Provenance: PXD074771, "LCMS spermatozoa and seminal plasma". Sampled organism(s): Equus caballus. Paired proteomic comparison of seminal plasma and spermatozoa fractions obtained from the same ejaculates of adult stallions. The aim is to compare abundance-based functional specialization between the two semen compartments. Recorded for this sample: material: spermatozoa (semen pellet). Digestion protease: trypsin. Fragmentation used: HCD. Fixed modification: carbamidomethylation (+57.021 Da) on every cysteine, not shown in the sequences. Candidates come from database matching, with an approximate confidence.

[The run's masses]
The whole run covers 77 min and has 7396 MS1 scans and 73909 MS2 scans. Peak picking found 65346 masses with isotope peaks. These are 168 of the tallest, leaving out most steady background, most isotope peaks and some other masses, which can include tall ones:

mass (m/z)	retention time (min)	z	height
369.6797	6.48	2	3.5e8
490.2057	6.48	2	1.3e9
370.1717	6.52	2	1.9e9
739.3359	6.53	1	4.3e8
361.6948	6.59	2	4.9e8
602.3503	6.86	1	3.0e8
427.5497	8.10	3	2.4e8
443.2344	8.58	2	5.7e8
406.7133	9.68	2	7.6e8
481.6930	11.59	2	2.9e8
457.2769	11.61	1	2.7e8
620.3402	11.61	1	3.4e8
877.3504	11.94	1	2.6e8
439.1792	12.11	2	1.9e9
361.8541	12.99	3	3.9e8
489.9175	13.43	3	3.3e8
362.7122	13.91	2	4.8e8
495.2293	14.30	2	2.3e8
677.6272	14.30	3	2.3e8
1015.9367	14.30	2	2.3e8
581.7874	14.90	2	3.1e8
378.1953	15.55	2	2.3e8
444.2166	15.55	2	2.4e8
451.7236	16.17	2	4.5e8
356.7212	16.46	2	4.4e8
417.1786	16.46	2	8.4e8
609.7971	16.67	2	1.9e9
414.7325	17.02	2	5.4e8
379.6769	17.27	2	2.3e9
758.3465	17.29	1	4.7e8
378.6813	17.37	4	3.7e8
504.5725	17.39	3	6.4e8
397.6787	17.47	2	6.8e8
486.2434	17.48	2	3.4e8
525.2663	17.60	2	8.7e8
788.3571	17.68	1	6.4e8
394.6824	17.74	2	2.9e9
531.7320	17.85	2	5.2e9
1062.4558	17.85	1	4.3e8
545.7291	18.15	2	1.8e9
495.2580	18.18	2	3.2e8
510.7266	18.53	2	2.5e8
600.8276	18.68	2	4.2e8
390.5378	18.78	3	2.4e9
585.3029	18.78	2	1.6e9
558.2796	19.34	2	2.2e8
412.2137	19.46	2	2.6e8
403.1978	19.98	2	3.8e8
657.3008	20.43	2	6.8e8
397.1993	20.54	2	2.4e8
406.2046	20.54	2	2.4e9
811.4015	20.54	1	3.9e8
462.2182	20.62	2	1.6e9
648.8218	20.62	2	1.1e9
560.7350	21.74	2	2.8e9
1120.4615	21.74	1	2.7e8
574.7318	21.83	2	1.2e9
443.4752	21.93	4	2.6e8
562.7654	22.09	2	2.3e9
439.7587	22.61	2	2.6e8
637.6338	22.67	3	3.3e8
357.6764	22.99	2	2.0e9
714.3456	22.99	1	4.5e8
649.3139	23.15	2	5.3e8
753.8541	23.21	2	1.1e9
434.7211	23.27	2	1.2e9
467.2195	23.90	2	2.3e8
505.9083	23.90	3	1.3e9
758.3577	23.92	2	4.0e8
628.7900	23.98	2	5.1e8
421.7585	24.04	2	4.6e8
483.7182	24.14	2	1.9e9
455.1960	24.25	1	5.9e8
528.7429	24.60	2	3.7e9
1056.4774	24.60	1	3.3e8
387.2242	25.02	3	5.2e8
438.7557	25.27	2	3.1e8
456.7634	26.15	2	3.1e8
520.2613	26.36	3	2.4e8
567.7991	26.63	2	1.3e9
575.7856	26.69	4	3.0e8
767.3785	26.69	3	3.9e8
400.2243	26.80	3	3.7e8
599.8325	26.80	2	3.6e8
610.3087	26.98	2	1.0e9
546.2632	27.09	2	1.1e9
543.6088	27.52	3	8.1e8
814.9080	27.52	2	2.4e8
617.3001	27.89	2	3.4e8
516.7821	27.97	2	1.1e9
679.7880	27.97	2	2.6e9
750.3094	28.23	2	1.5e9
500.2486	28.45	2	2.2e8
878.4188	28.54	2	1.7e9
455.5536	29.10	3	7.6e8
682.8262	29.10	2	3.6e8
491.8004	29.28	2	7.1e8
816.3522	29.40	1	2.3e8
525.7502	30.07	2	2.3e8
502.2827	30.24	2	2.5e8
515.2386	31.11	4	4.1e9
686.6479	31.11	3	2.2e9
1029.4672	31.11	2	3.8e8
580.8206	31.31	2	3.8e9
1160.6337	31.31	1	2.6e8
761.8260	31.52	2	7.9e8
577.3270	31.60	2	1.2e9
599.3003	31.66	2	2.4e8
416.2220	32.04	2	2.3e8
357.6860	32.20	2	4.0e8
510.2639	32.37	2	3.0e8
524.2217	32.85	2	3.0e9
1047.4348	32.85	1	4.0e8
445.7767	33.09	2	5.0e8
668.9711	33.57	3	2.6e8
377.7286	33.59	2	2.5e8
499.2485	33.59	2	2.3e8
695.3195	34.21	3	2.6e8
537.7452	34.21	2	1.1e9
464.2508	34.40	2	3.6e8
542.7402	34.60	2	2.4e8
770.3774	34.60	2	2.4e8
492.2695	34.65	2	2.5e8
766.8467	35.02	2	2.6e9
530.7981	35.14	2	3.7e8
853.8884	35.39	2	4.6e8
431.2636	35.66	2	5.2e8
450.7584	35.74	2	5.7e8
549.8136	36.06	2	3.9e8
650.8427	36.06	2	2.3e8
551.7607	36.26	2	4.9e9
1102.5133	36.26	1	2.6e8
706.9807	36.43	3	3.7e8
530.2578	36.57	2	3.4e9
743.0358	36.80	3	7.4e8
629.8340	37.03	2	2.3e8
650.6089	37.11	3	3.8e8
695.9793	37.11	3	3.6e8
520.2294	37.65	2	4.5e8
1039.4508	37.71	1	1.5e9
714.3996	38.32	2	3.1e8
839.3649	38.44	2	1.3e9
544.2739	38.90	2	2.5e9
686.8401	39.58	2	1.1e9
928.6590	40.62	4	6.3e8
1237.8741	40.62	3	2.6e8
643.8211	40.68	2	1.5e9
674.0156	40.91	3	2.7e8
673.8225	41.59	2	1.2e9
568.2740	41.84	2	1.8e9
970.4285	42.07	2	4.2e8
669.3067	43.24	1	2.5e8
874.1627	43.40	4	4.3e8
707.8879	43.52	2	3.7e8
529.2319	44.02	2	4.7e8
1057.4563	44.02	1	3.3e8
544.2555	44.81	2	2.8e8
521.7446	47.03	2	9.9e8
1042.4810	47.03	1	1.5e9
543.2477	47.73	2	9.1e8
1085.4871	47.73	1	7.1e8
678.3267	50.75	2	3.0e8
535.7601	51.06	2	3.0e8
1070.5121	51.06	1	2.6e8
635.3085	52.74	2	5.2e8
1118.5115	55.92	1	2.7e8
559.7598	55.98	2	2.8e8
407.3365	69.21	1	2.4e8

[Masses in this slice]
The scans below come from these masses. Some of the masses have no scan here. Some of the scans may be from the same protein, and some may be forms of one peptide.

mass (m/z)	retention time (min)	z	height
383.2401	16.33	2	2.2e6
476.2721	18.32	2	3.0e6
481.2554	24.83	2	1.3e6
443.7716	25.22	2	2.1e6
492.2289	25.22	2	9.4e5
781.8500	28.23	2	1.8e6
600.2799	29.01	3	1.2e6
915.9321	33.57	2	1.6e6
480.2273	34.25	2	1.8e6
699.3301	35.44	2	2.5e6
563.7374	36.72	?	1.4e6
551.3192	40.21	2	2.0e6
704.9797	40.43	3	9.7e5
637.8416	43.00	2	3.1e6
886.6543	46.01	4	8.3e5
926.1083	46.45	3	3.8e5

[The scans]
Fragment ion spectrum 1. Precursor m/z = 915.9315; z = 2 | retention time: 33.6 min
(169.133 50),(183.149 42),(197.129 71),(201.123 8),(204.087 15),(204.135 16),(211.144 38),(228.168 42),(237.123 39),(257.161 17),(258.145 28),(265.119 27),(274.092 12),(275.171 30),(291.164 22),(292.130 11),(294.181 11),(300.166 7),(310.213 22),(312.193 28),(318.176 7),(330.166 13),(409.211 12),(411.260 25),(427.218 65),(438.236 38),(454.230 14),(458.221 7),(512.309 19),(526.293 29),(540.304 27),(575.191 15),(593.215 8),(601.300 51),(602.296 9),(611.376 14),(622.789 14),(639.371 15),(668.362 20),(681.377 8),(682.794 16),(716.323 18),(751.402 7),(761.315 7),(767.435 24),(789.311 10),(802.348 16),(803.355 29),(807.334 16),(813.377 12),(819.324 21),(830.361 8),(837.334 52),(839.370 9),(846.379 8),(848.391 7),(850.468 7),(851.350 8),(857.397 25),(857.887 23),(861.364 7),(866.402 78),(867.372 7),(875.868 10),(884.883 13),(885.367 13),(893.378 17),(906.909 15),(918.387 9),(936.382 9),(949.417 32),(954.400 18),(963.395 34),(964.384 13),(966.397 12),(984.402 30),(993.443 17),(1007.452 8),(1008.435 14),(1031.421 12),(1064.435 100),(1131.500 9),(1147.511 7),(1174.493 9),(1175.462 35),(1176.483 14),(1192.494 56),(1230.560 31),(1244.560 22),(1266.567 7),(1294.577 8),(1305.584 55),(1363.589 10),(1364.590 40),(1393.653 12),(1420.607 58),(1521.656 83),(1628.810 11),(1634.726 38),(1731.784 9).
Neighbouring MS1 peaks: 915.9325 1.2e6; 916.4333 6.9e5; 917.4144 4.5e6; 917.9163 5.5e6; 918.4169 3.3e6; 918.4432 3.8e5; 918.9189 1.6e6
Assignment: VPLTDLQTCSDYYQK
ID confidence: confident, 99%
Marked peaks:
y2	275.171
y3	438.236
y4	601.300
y5	716.323
y6	803.355
y7	963.395
y8	1064.435
y9	1192.494
y10	1305.584
y11	1420.607
y12	1521.656
y12^2+	761.315
y13	1634.726
y14	1731.784
y14^2+	866.402
b2	197.129
b3	310.213
b4	411.260
b5	526.293
b6	639.371
b7	767.435
b11	1230.560
b12	1393.653
y2-H2O	257.161
y2-NH3	258.145
y9-H2O	1174.493
y9-NH3	1175.462
y14-H2O^2+	857.397
y14-NH3^2+	857.887
b8-H2O	850.468
a2	169.133
a6	611.376
p-H2O^2+	906.909
PL-CO internal	183.149
PL internal	211.144
YQ internal	292.130
PLT-H2O internal	294.181
PLT internal	312.193
LTD internal	330.166
PLTD internal	427.218
TDLQ internal	458.221
PLTDL internal	540.304
PLTDLQ internal	668.362

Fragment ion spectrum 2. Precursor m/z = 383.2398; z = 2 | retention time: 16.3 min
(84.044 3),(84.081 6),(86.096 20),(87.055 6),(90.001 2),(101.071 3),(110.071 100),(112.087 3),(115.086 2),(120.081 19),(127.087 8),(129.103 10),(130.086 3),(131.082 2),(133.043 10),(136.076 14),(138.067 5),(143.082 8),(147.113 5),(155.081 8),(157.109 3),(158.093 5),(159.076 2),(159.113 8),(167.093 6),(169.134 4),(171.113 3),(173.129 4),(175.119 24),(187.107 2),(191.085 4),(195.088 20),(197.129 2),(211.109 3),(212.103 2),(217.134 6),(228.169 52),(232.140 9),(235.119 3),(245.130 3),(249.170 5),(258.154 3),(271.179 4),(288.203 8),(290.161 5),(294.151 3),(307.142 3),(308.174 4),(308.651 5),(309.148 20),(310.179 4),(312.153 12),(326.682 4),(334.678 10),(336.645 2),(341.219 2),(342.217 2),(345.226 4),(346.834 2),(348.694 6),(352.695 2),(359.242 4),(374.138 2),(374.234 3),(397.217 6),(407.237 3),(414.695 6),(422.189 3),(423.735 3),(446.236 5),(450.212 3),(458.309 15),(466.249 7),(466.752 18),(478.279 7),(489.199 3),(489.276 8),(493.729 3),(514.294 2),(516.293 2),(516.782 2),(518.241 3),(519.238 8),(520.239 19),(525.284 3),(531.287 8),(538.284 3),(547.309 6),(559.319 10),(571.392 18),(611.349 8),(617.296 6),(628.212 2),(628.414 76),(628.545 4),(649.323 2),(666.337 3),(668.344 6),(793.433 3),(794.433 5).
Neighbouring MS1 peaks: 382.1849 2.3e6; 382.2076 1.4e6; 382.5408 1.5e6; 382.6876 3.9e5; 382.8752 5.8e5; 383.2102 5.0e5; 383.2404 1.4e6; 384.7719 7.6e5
Assignment: HGIVALR
ID confidence: confident, 99%
Marked peaks:
y1	175.119
y2	288.203
y3	359.242
y4	458.309
y5	571.392
y6	628.414
b2	195.088
b3	308.174
b4	407.237
b5	478.279
y1-H2O	157.109
y1-NH3	158.093
y2-NH3	271.179
y3-NH3	342.217
b3-H2O	290.161
a2	167.093
p-H2O^2+	374.234
GIVA internal	341.219
L/I immonium	86.096
H immonium	110.071
R-NH3 immonium	112.087

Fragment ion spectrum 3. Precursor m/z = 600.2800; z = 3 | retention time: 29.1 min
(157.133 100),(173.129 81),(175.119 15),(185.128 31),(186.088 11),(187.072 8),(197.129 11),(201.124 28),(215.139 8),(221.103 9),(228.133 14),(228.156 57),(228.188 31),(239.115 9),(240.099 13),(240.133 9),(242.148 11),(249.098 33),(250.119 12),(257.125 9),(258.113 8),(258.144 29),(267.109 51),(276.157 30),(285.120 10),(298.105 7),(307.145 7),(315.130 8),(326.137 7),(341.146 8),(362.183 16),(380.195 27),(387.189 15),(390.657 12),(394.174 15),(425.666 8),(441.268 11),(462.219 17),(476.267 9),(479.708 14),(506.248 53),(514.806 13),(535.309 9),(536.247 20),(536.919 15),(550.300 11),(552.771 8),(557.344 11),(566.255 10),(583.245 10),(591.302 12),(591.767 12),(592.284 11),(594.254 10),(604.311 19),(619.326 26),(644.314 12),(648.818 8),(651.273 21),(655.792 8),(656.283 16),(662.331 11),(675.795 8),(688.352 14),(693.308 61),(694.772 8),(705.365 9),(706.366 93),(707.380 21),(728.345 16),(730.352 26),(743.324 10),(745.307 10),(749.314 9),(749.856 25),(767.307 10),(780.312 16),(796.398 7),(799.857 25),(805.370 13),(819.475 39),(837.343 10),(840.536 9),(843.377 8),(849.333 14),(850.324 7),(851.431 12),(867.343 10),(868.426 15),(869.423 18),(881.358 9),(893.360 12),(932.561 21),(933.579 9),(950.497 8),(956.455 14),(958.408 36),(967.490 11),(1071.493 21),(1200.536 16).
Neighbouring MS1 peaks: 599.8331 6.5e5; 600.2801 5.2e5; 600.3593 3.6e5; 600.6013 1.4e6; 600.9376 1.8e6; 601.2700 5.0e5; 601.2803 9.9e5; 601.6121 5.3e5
Assignment: SLNYCGHVYTPISCK
ID confidence: fairly confident, 90%
Marked peaks:
y2	307.145
y3	394.174
y5	604.311
y6	705.365
y7	868.426
y8	967.490
y9^2+	552.771
y13^2+	799.857
b2	201.124
a2	173.129
Further peaks fit a co-eluting peptide: SSQLGQEIDDHDAVMR (3+), giving y1 175.119, y4 476.267, y6 728.345, y7 843.377, y8 958.408, y9 1071.493, y10 1200.536

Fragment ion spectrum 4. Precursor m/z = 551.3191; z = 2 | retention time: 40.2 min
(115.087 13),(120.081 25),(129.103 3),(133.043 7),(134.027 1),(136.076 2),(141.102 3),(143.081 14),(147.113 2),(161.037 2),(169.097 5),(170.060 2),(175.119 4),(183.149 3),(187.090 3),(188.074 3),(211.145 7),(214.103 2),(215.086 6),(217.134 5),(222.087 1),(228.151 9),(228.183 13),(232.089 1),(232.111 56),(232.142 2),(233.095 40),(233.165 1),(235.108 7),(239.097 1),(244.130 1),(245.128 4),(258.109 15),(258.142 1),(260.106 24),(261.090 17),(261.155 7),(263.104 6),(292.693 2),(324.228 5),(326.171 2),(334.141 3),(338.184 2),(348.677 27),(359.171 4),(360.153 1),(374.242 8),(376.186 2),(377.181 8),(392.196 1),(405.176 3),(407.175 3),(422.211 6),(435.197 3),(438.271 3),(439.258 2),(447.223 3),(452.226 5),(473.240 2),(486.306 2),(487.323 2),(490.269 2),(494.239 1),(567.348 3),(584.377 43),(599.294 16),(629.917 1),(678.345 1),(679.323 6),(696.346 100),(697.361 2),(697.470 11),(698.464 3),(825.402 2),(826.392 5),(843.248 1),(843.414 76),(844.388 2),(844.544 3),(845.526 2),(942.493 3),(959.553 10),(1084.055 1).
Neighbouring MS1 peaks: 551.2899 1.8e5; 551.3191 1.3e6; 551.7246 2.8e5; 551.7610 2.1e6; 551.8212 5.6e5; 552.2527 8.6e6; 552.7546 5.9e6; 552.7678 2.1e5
Assignment: AADFLPLLNK
ID confidence: confident, 99%
Marked peaks:
y1	147.113
y2	261.155
y3	374.242
y4	487.323
y5	584.377
y5^2+	292.693
y6	697.470
y7	844.544
y8	959.553
b2	143.081
b3	258.109
b4	405.176
y1-H2O	129.103
y2-NH3	244.130
y5-NH3	567.348
a2	115.087
a4	377.181
LPL internal	324.228
ADF internal	334.141
DFL internal	376.186
PLLN internal	438.271
ADFL internal	447.223
DFLP internal	473.240
F immonium	120.081
Further peaks fit a co-eluting peptide: CVFPFNYR (2+), giving y1 175.119, b2 260.106, y2 338.184, b3 407.175, y3 452.226, y4 599.294, y5 696.346, y6 843.414

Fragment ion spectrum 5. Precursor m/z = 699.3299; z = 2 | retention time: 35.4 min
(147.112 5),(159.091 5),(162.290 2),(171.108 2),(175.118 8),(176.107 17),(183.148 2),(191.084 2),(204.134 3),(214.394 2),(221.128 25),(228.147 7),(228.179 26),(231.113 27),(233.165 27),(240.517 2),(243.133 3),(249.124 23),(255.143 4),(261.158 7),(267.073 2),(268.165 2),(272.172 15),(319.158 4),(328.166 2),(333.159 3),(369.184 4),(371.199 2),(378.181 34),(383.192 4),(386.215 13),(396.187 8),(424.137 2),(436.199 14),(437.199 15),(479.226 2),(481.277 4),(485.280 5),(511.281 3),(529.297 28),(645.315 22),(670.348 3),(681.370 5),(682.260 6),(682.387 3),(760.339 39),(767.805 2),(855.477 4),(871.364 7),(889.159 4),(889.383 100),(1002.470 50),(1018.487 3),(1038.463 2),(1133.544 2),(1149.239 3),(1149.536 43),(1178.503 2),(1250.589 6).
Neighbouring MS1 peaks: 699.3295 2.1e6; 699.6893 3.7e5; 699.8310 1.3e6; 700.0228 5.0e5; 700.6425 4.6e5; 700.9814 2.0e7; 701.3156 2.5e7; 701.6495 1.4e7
Assignment: FTFIEDCVNPR
ID confidence: confident, 99%
Marked peaks:
y1	175.118
y2	272.172
y3	386.215
y4	485.280
y5	645.315
y6	760.339
y7	889.383
y8	1002.470
y9	1149.536
y10	1250.589
b2	249.124
b3	396.187
y2-NH3	255.143
y3-NH3	369.184
y7-H2O	871.364
b2-H2O	231.113
b3-H2O	378.181
a2	221.128
FI-CO internal	233.165
IE internal	243.133
FI internal	261.158

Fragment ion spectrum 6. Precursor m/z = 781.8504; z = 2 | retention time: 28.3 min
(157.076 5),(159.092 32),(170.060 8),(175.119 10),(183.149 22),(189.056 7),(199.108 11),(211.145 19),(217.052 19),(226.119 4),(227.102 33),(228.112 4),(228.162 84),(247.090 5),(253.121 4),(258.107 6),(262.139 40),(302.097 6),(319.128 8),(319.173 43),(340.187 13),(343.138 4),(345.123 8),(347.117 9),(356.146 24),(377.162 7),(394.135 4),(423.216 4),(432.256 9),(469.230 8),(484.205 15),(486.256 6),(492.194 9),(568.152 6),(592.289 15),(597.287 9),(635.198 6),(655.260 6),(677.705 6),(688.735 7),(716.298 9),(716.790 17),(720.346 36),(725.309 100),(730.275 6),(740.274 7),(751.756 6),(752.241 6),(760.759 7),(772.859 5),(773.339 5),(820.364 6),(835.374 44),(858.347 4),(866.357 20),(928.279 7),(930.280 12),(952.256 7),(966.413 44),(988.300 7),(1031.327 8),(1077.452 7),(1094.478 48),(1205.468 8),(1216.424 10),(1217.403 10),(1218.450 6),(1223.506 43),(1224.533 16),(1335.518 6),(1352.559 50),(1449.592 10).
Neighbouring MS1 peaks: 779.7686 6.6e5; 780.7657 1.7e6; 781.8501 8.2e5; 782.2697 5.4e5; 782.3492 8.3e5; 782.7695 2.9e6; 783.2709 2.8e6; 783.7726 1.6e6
Assignment: LPEEQMDQCIGSR
ID confidence: confident, 99%
Marked peaks:
y1	175.119
y3	319.173
y4	432.256
y5	592.289
y6	720.346
y7	835.374
y8	966.413
y9	1094.478
y10	1223.506
y11	1352.559
y12^2+	725.309
b2	211.145
b3	340.187
b4	469.230
b5	597.287
y9-NH3	1077.452
y11-NH3	1335.518
y12-H2O^2+	716.298
y12-NH3^2+	716.790
a2	183.149
p-NH3^2+	773.339
PE-CO internal	199.108
PE internal	227.102
EQ internal	258.107
PEE internal	356.146
PEEQ internal	484.205
PEEQMD internal	730.275

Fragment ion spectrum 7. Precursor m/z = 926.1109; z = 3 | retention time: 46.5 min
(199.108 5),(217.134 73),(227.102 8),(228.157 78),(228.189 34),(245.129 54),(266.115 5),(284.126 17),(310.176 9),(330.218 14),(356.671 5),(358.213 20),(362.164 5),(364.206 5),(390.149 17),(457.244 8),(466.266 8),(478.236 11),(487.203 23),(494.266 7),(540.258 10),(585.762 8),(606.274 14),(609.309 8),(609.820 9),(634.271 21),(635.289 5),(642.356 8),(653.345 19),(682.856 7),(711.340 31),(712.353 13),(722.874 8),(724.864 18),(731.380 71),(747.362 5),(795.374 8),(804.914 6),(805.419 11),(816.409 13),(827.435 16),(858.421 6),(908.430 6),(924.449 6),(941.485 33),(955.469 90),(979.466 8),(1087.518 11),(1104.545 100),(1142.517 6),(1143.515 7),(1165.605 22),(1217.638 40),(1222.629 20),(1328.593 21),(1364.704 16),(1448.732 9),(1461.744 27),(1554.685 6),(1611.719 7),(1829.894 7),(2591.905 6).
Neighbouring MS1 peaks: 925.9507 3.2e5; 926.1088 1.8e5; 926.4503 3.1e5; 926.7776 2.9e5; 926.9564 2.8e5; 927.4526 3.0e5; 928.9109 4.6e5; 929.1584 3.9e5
Assignment: ASPFHIYYYADPEGPLPFPYFER
ID confidence: confident, 99%
Marked peaks:
y5	711.340
y6	858.421
y7	955.469
y7^2+	478.236
y9	1165.605
y10	1222.629
y12	1448.732
y12^2+	724.864
b5	540.258
b6	653.345
b7	816.409
b8	979.466
b9	1142.517
b11	1328.593
b13	1554.685
b14	1611.719
ADP internal	284.126
LPF internal	358.213
b9 isotope	1143.515

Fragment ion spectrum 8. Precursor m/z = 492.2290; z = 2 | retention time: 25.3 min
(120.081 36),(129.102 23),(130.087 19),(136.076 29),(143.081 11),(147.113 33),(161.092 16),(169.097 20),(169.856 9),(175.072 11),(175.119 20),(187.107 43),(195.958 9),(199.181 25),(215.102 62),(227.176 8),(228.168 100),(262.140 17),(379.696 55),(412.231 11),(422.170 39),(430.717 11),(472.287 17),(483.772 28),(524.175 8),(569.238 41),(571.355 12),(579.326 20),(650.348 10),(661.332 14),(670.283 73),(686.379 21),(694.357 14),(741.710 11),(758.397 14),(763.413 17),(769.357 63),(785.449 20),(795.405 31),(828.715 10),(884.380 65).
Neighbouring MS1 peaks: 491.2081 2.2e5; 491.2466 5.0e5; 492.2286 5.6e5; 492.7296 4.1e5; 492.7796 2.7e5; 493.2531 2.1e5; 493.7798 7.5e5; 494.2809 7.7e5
Assignment: VDVTFCDK
ID confidence: confident, 99%
Marked peaks:
y1	147.113
y2	262.140
y3	422.170
y4	569.238
y5	670.283
y6	769.357
y7	884.380
b2	215.102
y1-H2O	129.102
y1-NH3	130.087
a2	187.107
F immonium	120.081

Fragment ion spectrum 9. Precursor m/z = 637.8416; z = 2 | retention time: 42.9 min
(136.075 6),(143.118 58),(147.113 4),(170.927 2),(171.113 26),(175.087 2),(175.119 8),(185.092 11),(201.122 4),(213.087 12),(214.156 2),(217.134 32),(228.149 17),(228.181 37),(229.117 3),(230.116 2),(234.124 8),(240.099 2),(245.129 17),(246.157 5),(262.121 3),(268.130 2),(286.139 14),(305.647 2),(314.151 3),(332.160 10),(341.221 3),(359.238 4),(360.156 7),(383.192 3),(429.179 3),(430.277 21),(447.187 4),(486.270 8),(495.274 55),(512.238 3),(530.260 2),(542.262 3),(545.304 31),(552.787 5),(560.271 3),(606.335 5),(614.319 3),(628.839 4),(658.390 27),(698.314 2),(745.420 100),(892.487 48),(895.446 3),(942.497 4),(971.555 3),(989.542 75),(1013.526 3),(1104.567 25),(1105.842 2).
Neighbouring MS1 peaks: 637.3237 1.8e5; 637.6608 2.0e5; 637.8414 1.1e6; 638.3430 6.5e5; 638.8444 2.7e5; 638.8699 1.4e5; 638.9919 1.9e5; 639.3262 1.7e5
Assignment: GIDPFSLDALAR
ID confidence: confident, 99%
Marked peaks:
y1	175.119
y2	246.157
y3	359.238
y4	430.277
y5	545.304
y6	658.390
y7	745.420
y8	892.487
y9	989.542
y9^2+	495.274
y10	1104.567
y10^2+	552.787
b2	171.113
b3	286.139
b4	383.192
b5	530.260
y9-H2O^2+	486.270
b3-H2O	268.130
a2	143.118
p-H2O^2+	628.839
DP-CO internal	185.092
SL internal	201.122
DP internal	213.087
PF-CO internal	217.134
ID internal	229.117
PF internal	245.129
PFS-H2O internal	314.151
PFS internal	332.160
DPF internal	360.156
DPFS internal	447.187
PFSLD internal	560.271

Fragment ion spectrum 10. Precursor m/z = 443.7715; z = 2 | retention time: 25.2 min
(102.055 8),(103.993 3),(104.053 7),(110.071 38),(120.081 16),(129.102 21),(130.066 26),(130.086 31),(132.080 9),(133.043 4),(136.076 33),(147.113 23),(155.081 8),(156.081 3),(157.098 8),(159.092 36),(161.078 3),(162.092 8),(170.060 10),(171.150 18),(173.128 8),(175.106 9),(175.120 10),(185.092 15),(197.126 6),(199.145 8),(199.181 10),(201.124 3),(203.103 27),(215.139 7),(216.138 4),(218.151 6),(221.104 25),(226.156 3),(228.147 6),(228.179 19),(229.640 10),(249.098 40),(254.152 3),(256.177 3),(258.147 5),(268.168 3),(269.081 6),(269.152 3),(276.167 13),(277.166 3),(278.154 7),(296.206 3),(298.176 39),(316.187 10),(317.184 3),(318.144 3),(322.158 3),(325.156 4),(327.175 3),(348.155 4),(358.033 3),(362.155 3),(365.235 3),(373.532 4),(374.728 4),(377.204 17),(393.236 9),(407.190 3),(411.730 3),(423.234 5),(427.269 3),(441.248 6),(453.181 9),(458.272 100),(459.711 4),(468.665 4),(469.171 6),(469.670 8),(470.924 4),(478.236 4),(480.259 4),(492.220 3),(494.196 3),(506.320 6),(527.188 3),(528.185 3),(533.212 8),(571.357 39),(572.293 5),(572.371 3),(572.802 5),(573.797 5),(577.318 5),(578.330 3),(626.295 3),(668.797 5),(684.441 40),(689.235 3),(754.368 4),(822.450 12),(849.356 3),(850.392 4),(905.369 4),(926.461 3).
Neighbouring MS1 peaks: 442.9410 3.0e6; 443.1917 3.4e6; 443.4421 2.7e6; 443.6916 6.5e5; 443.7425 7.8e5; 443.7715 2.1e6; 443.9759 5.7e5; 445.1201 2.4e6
Assignment: TTIIPVSR
ID confidence: fairly confident, 95%
Marked peaks:
y1	175.120
y4	458.272
y4^2+	229.640
y5	571.357
y6	684.441
b2	203.103
b3	316.187
y4-NH3	441.248
b2-H2O	185.092
b3-H2O	298.176
a2	175.106

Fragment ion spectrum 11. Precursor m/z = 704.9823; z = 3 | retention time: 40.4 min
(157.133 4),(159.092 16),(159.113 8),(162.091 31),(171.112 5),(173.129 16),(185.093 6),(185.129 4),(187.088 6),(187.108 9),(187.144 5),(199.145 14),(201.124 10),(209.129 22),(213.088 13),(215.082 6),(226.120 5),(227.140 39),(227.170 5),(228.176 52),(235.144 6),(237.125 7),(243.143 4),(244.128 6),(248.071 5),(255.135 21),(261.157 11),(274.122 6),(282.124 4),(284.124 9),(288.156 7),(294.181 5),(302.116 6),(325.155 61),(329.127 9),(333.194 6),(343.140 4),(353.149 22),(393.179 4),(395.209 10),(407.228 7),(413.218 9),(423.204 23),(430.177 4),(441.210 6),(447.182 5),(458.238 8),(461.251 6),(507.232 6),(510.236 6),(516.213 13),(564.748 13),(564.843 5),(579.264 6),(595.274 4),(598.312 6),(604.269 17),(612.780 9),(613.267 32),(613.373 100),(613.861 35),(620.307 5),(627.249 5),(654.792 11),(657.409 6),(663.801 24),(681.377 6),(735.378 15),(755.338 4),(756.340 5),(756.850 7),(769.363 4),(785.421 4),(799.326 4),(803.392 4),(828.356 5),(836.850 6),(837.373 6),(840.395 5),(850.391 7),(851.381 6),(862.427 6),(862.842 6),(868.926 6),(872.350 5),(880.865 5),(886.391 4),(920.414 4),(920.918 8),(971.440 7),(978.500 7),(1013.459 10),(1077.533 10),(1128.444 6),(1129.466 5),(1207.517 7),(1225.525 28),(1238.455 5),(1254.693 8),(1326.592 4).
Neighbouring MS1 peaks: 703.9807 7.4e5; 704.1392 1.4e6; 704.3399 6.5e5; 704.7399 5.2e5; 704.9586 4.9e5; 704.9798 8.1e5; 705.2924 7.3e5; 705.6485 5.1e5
Assignment: none found

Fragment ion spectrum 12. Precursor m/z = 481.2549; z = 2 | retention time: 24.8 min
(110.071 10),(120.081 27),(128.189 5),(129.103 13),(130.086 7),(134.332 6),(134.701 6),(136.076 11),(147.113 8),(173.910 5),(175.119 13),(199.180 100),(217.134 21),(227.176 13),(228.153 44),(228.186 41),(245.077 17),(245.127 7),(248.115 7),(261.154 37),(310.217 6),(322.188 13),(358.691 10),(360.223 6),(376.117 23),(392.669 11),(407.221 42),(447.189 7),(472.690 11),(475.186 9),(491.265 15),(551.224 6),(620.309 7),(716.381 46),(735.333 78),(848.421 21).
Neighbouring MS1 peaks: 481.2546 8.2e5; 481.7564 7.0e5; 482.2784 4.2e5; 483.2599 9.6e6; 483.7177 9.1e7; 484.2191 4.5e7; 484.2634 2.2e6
Assignment: LIDEMVNK
ID confidence: confident, 99%
Marked peaks:
y1	147.113
y2	261.154
y3	360.223
y4	491.265
y5	620.309
y6	735.333
y7	848.421
b2	227.176
y1-H2O	129.103
y1-NH3	130.086
a2	199.180
DE internal	245.077
DEM internal	376.117
DEMV internal	475.186

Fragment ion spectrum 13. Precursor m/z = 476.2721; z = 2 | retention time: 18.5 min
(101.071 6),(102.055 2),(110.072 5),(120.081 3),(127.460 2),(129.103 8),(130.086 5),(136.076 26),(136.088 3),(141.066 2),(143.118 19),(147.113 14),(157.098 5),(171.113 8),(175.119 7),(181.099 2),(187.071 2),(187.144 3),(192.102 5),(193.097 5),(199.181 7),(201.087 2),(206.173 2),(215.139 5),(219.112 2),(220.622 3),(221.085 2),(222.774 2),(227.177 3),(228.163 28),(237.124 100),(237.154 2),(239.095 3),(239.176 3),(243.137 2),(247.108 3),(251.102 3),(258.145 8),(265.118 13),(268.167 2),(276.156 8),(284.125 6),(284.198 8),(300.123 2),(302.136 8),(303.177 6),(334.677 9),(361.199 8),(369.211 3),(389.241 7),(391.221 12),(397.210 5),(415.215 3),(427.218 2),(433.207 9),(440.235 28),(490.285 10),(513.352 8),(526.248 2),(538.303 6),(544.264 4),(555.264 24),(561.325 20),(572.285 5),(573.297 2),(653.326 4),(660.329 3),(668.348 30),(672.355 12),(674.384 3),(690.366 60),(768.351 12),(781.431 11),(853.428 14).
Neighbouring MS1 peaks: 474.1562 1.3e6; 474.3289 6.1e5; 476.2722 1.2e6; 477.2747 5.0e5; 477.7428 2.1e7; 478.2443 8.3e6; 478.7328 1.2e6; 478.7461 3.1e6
Assignment: GLILDHGAR
ID confidence: confident, 99%
Marked peaks:
y1	175.119
y3	303.177
y4	440.235
y4^2+	220.622
y5	555.264
y6	668.348
y6^2+	334.677
y7	781.431
y7^2+	391.221
b2	171.113
b3	284.198
a2	143.118
H immonium	110.072

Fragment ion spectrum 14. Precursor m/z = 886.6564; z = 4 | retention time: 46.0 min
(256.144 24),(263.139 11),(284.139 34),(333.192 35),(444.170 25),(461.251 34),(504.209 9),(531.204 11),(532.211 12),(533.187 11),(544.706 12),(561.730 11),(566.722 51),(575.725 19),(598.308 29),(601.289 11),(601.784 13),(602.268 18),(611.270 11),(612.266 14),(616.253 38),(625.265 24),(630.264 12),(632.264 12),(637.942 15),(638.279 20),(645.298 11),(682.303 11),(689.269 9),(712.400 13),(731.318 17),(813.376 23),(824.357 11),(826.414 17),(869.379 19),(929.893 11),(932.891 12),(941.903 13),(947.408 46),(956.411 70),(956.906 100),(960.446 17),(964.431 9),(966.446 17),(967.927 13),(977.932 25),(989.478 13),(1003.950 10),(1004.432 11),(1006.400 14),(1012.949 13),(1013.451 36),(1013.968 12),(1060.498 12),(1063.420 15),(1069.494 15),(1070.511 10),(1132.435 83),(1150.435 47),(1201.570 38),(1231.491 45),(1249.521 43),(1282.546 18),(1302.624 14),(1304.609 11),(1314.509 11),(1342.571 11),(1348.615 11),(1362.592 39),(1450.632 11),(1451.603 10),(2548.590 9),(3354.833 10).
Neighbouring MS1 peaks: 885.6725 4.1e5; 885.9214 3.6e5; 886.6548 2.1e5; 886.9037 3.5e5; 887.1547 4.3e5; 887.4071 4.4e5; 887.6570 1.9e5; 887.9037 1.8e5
Assignment: unknown

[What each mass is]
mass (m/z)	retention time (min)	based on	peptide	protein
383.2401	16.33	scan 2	HGIVALR	CCT6B
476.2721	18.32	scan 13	GLILDHGAR	CCT6B
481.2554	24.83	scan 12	LIDEMVNK	RP2
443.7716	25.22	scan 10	TTIIPVSR	Peptidase S1 domain-containing protein (A0A3Q2HLG8)
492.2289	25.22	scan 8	VDVTFCDK	USP7
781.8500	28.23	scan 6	LPEEQMDQCIGSR	Peptidase S1 domain-containing protein (A0A3Q2HLG8)
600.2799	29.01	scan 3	SLNYCGHVYTPISCK	USP7
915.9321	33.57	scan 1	VPLTDLQTCSDYYQK	Peptidase S1 domain-containing protein (A0A3Q2HLG8)
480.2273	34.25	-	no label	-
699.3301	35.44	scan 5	FTFIEDCVNPR	CCT6B
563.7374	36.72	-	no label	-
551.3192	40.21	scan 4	AADFLPLLNK	RP2
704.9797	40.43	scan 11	no label	-
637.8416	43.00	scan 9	GIDPFSLDALAR	CCT6B
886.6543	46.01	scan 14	no label	-
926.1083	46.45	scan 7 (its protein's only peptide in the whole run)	ASPFHIYYYADPEGPLPFPYFER	Carbohydrate-binding protein AWN (P80720) (rests on one peptide)

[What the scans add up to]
- Scans 1, 6 and 10: 3 peptides of Peptidase S1 domain-containing protein (A0A3Q2HLG8). These scans cover residues 95-102, 175-189 and 209-221 of its 299 residues.
- Scans 2, 5, 9 and 13: 4 peptides of Chaperonin containing TCP1 subunit 6B (CCT6B, A0A5F5PMG6). These scans cover residues 209-217, 296-314 and 360-370 of its 589 residues.
- Scans 3 and 8: 2 peptides of Ubiquitin carboxyl-terminal hydrolase 7 (USP7, A0A3Q2L9U6). These scans cover residues 736-750 and 832-839 of its 1140 residues.
- Scans 4 and 12: 2 peptides of Protein XRP2 (RP2, A0A9L0SHH2). These scans cover residues 261-268 and 293-302 of its 358 residues.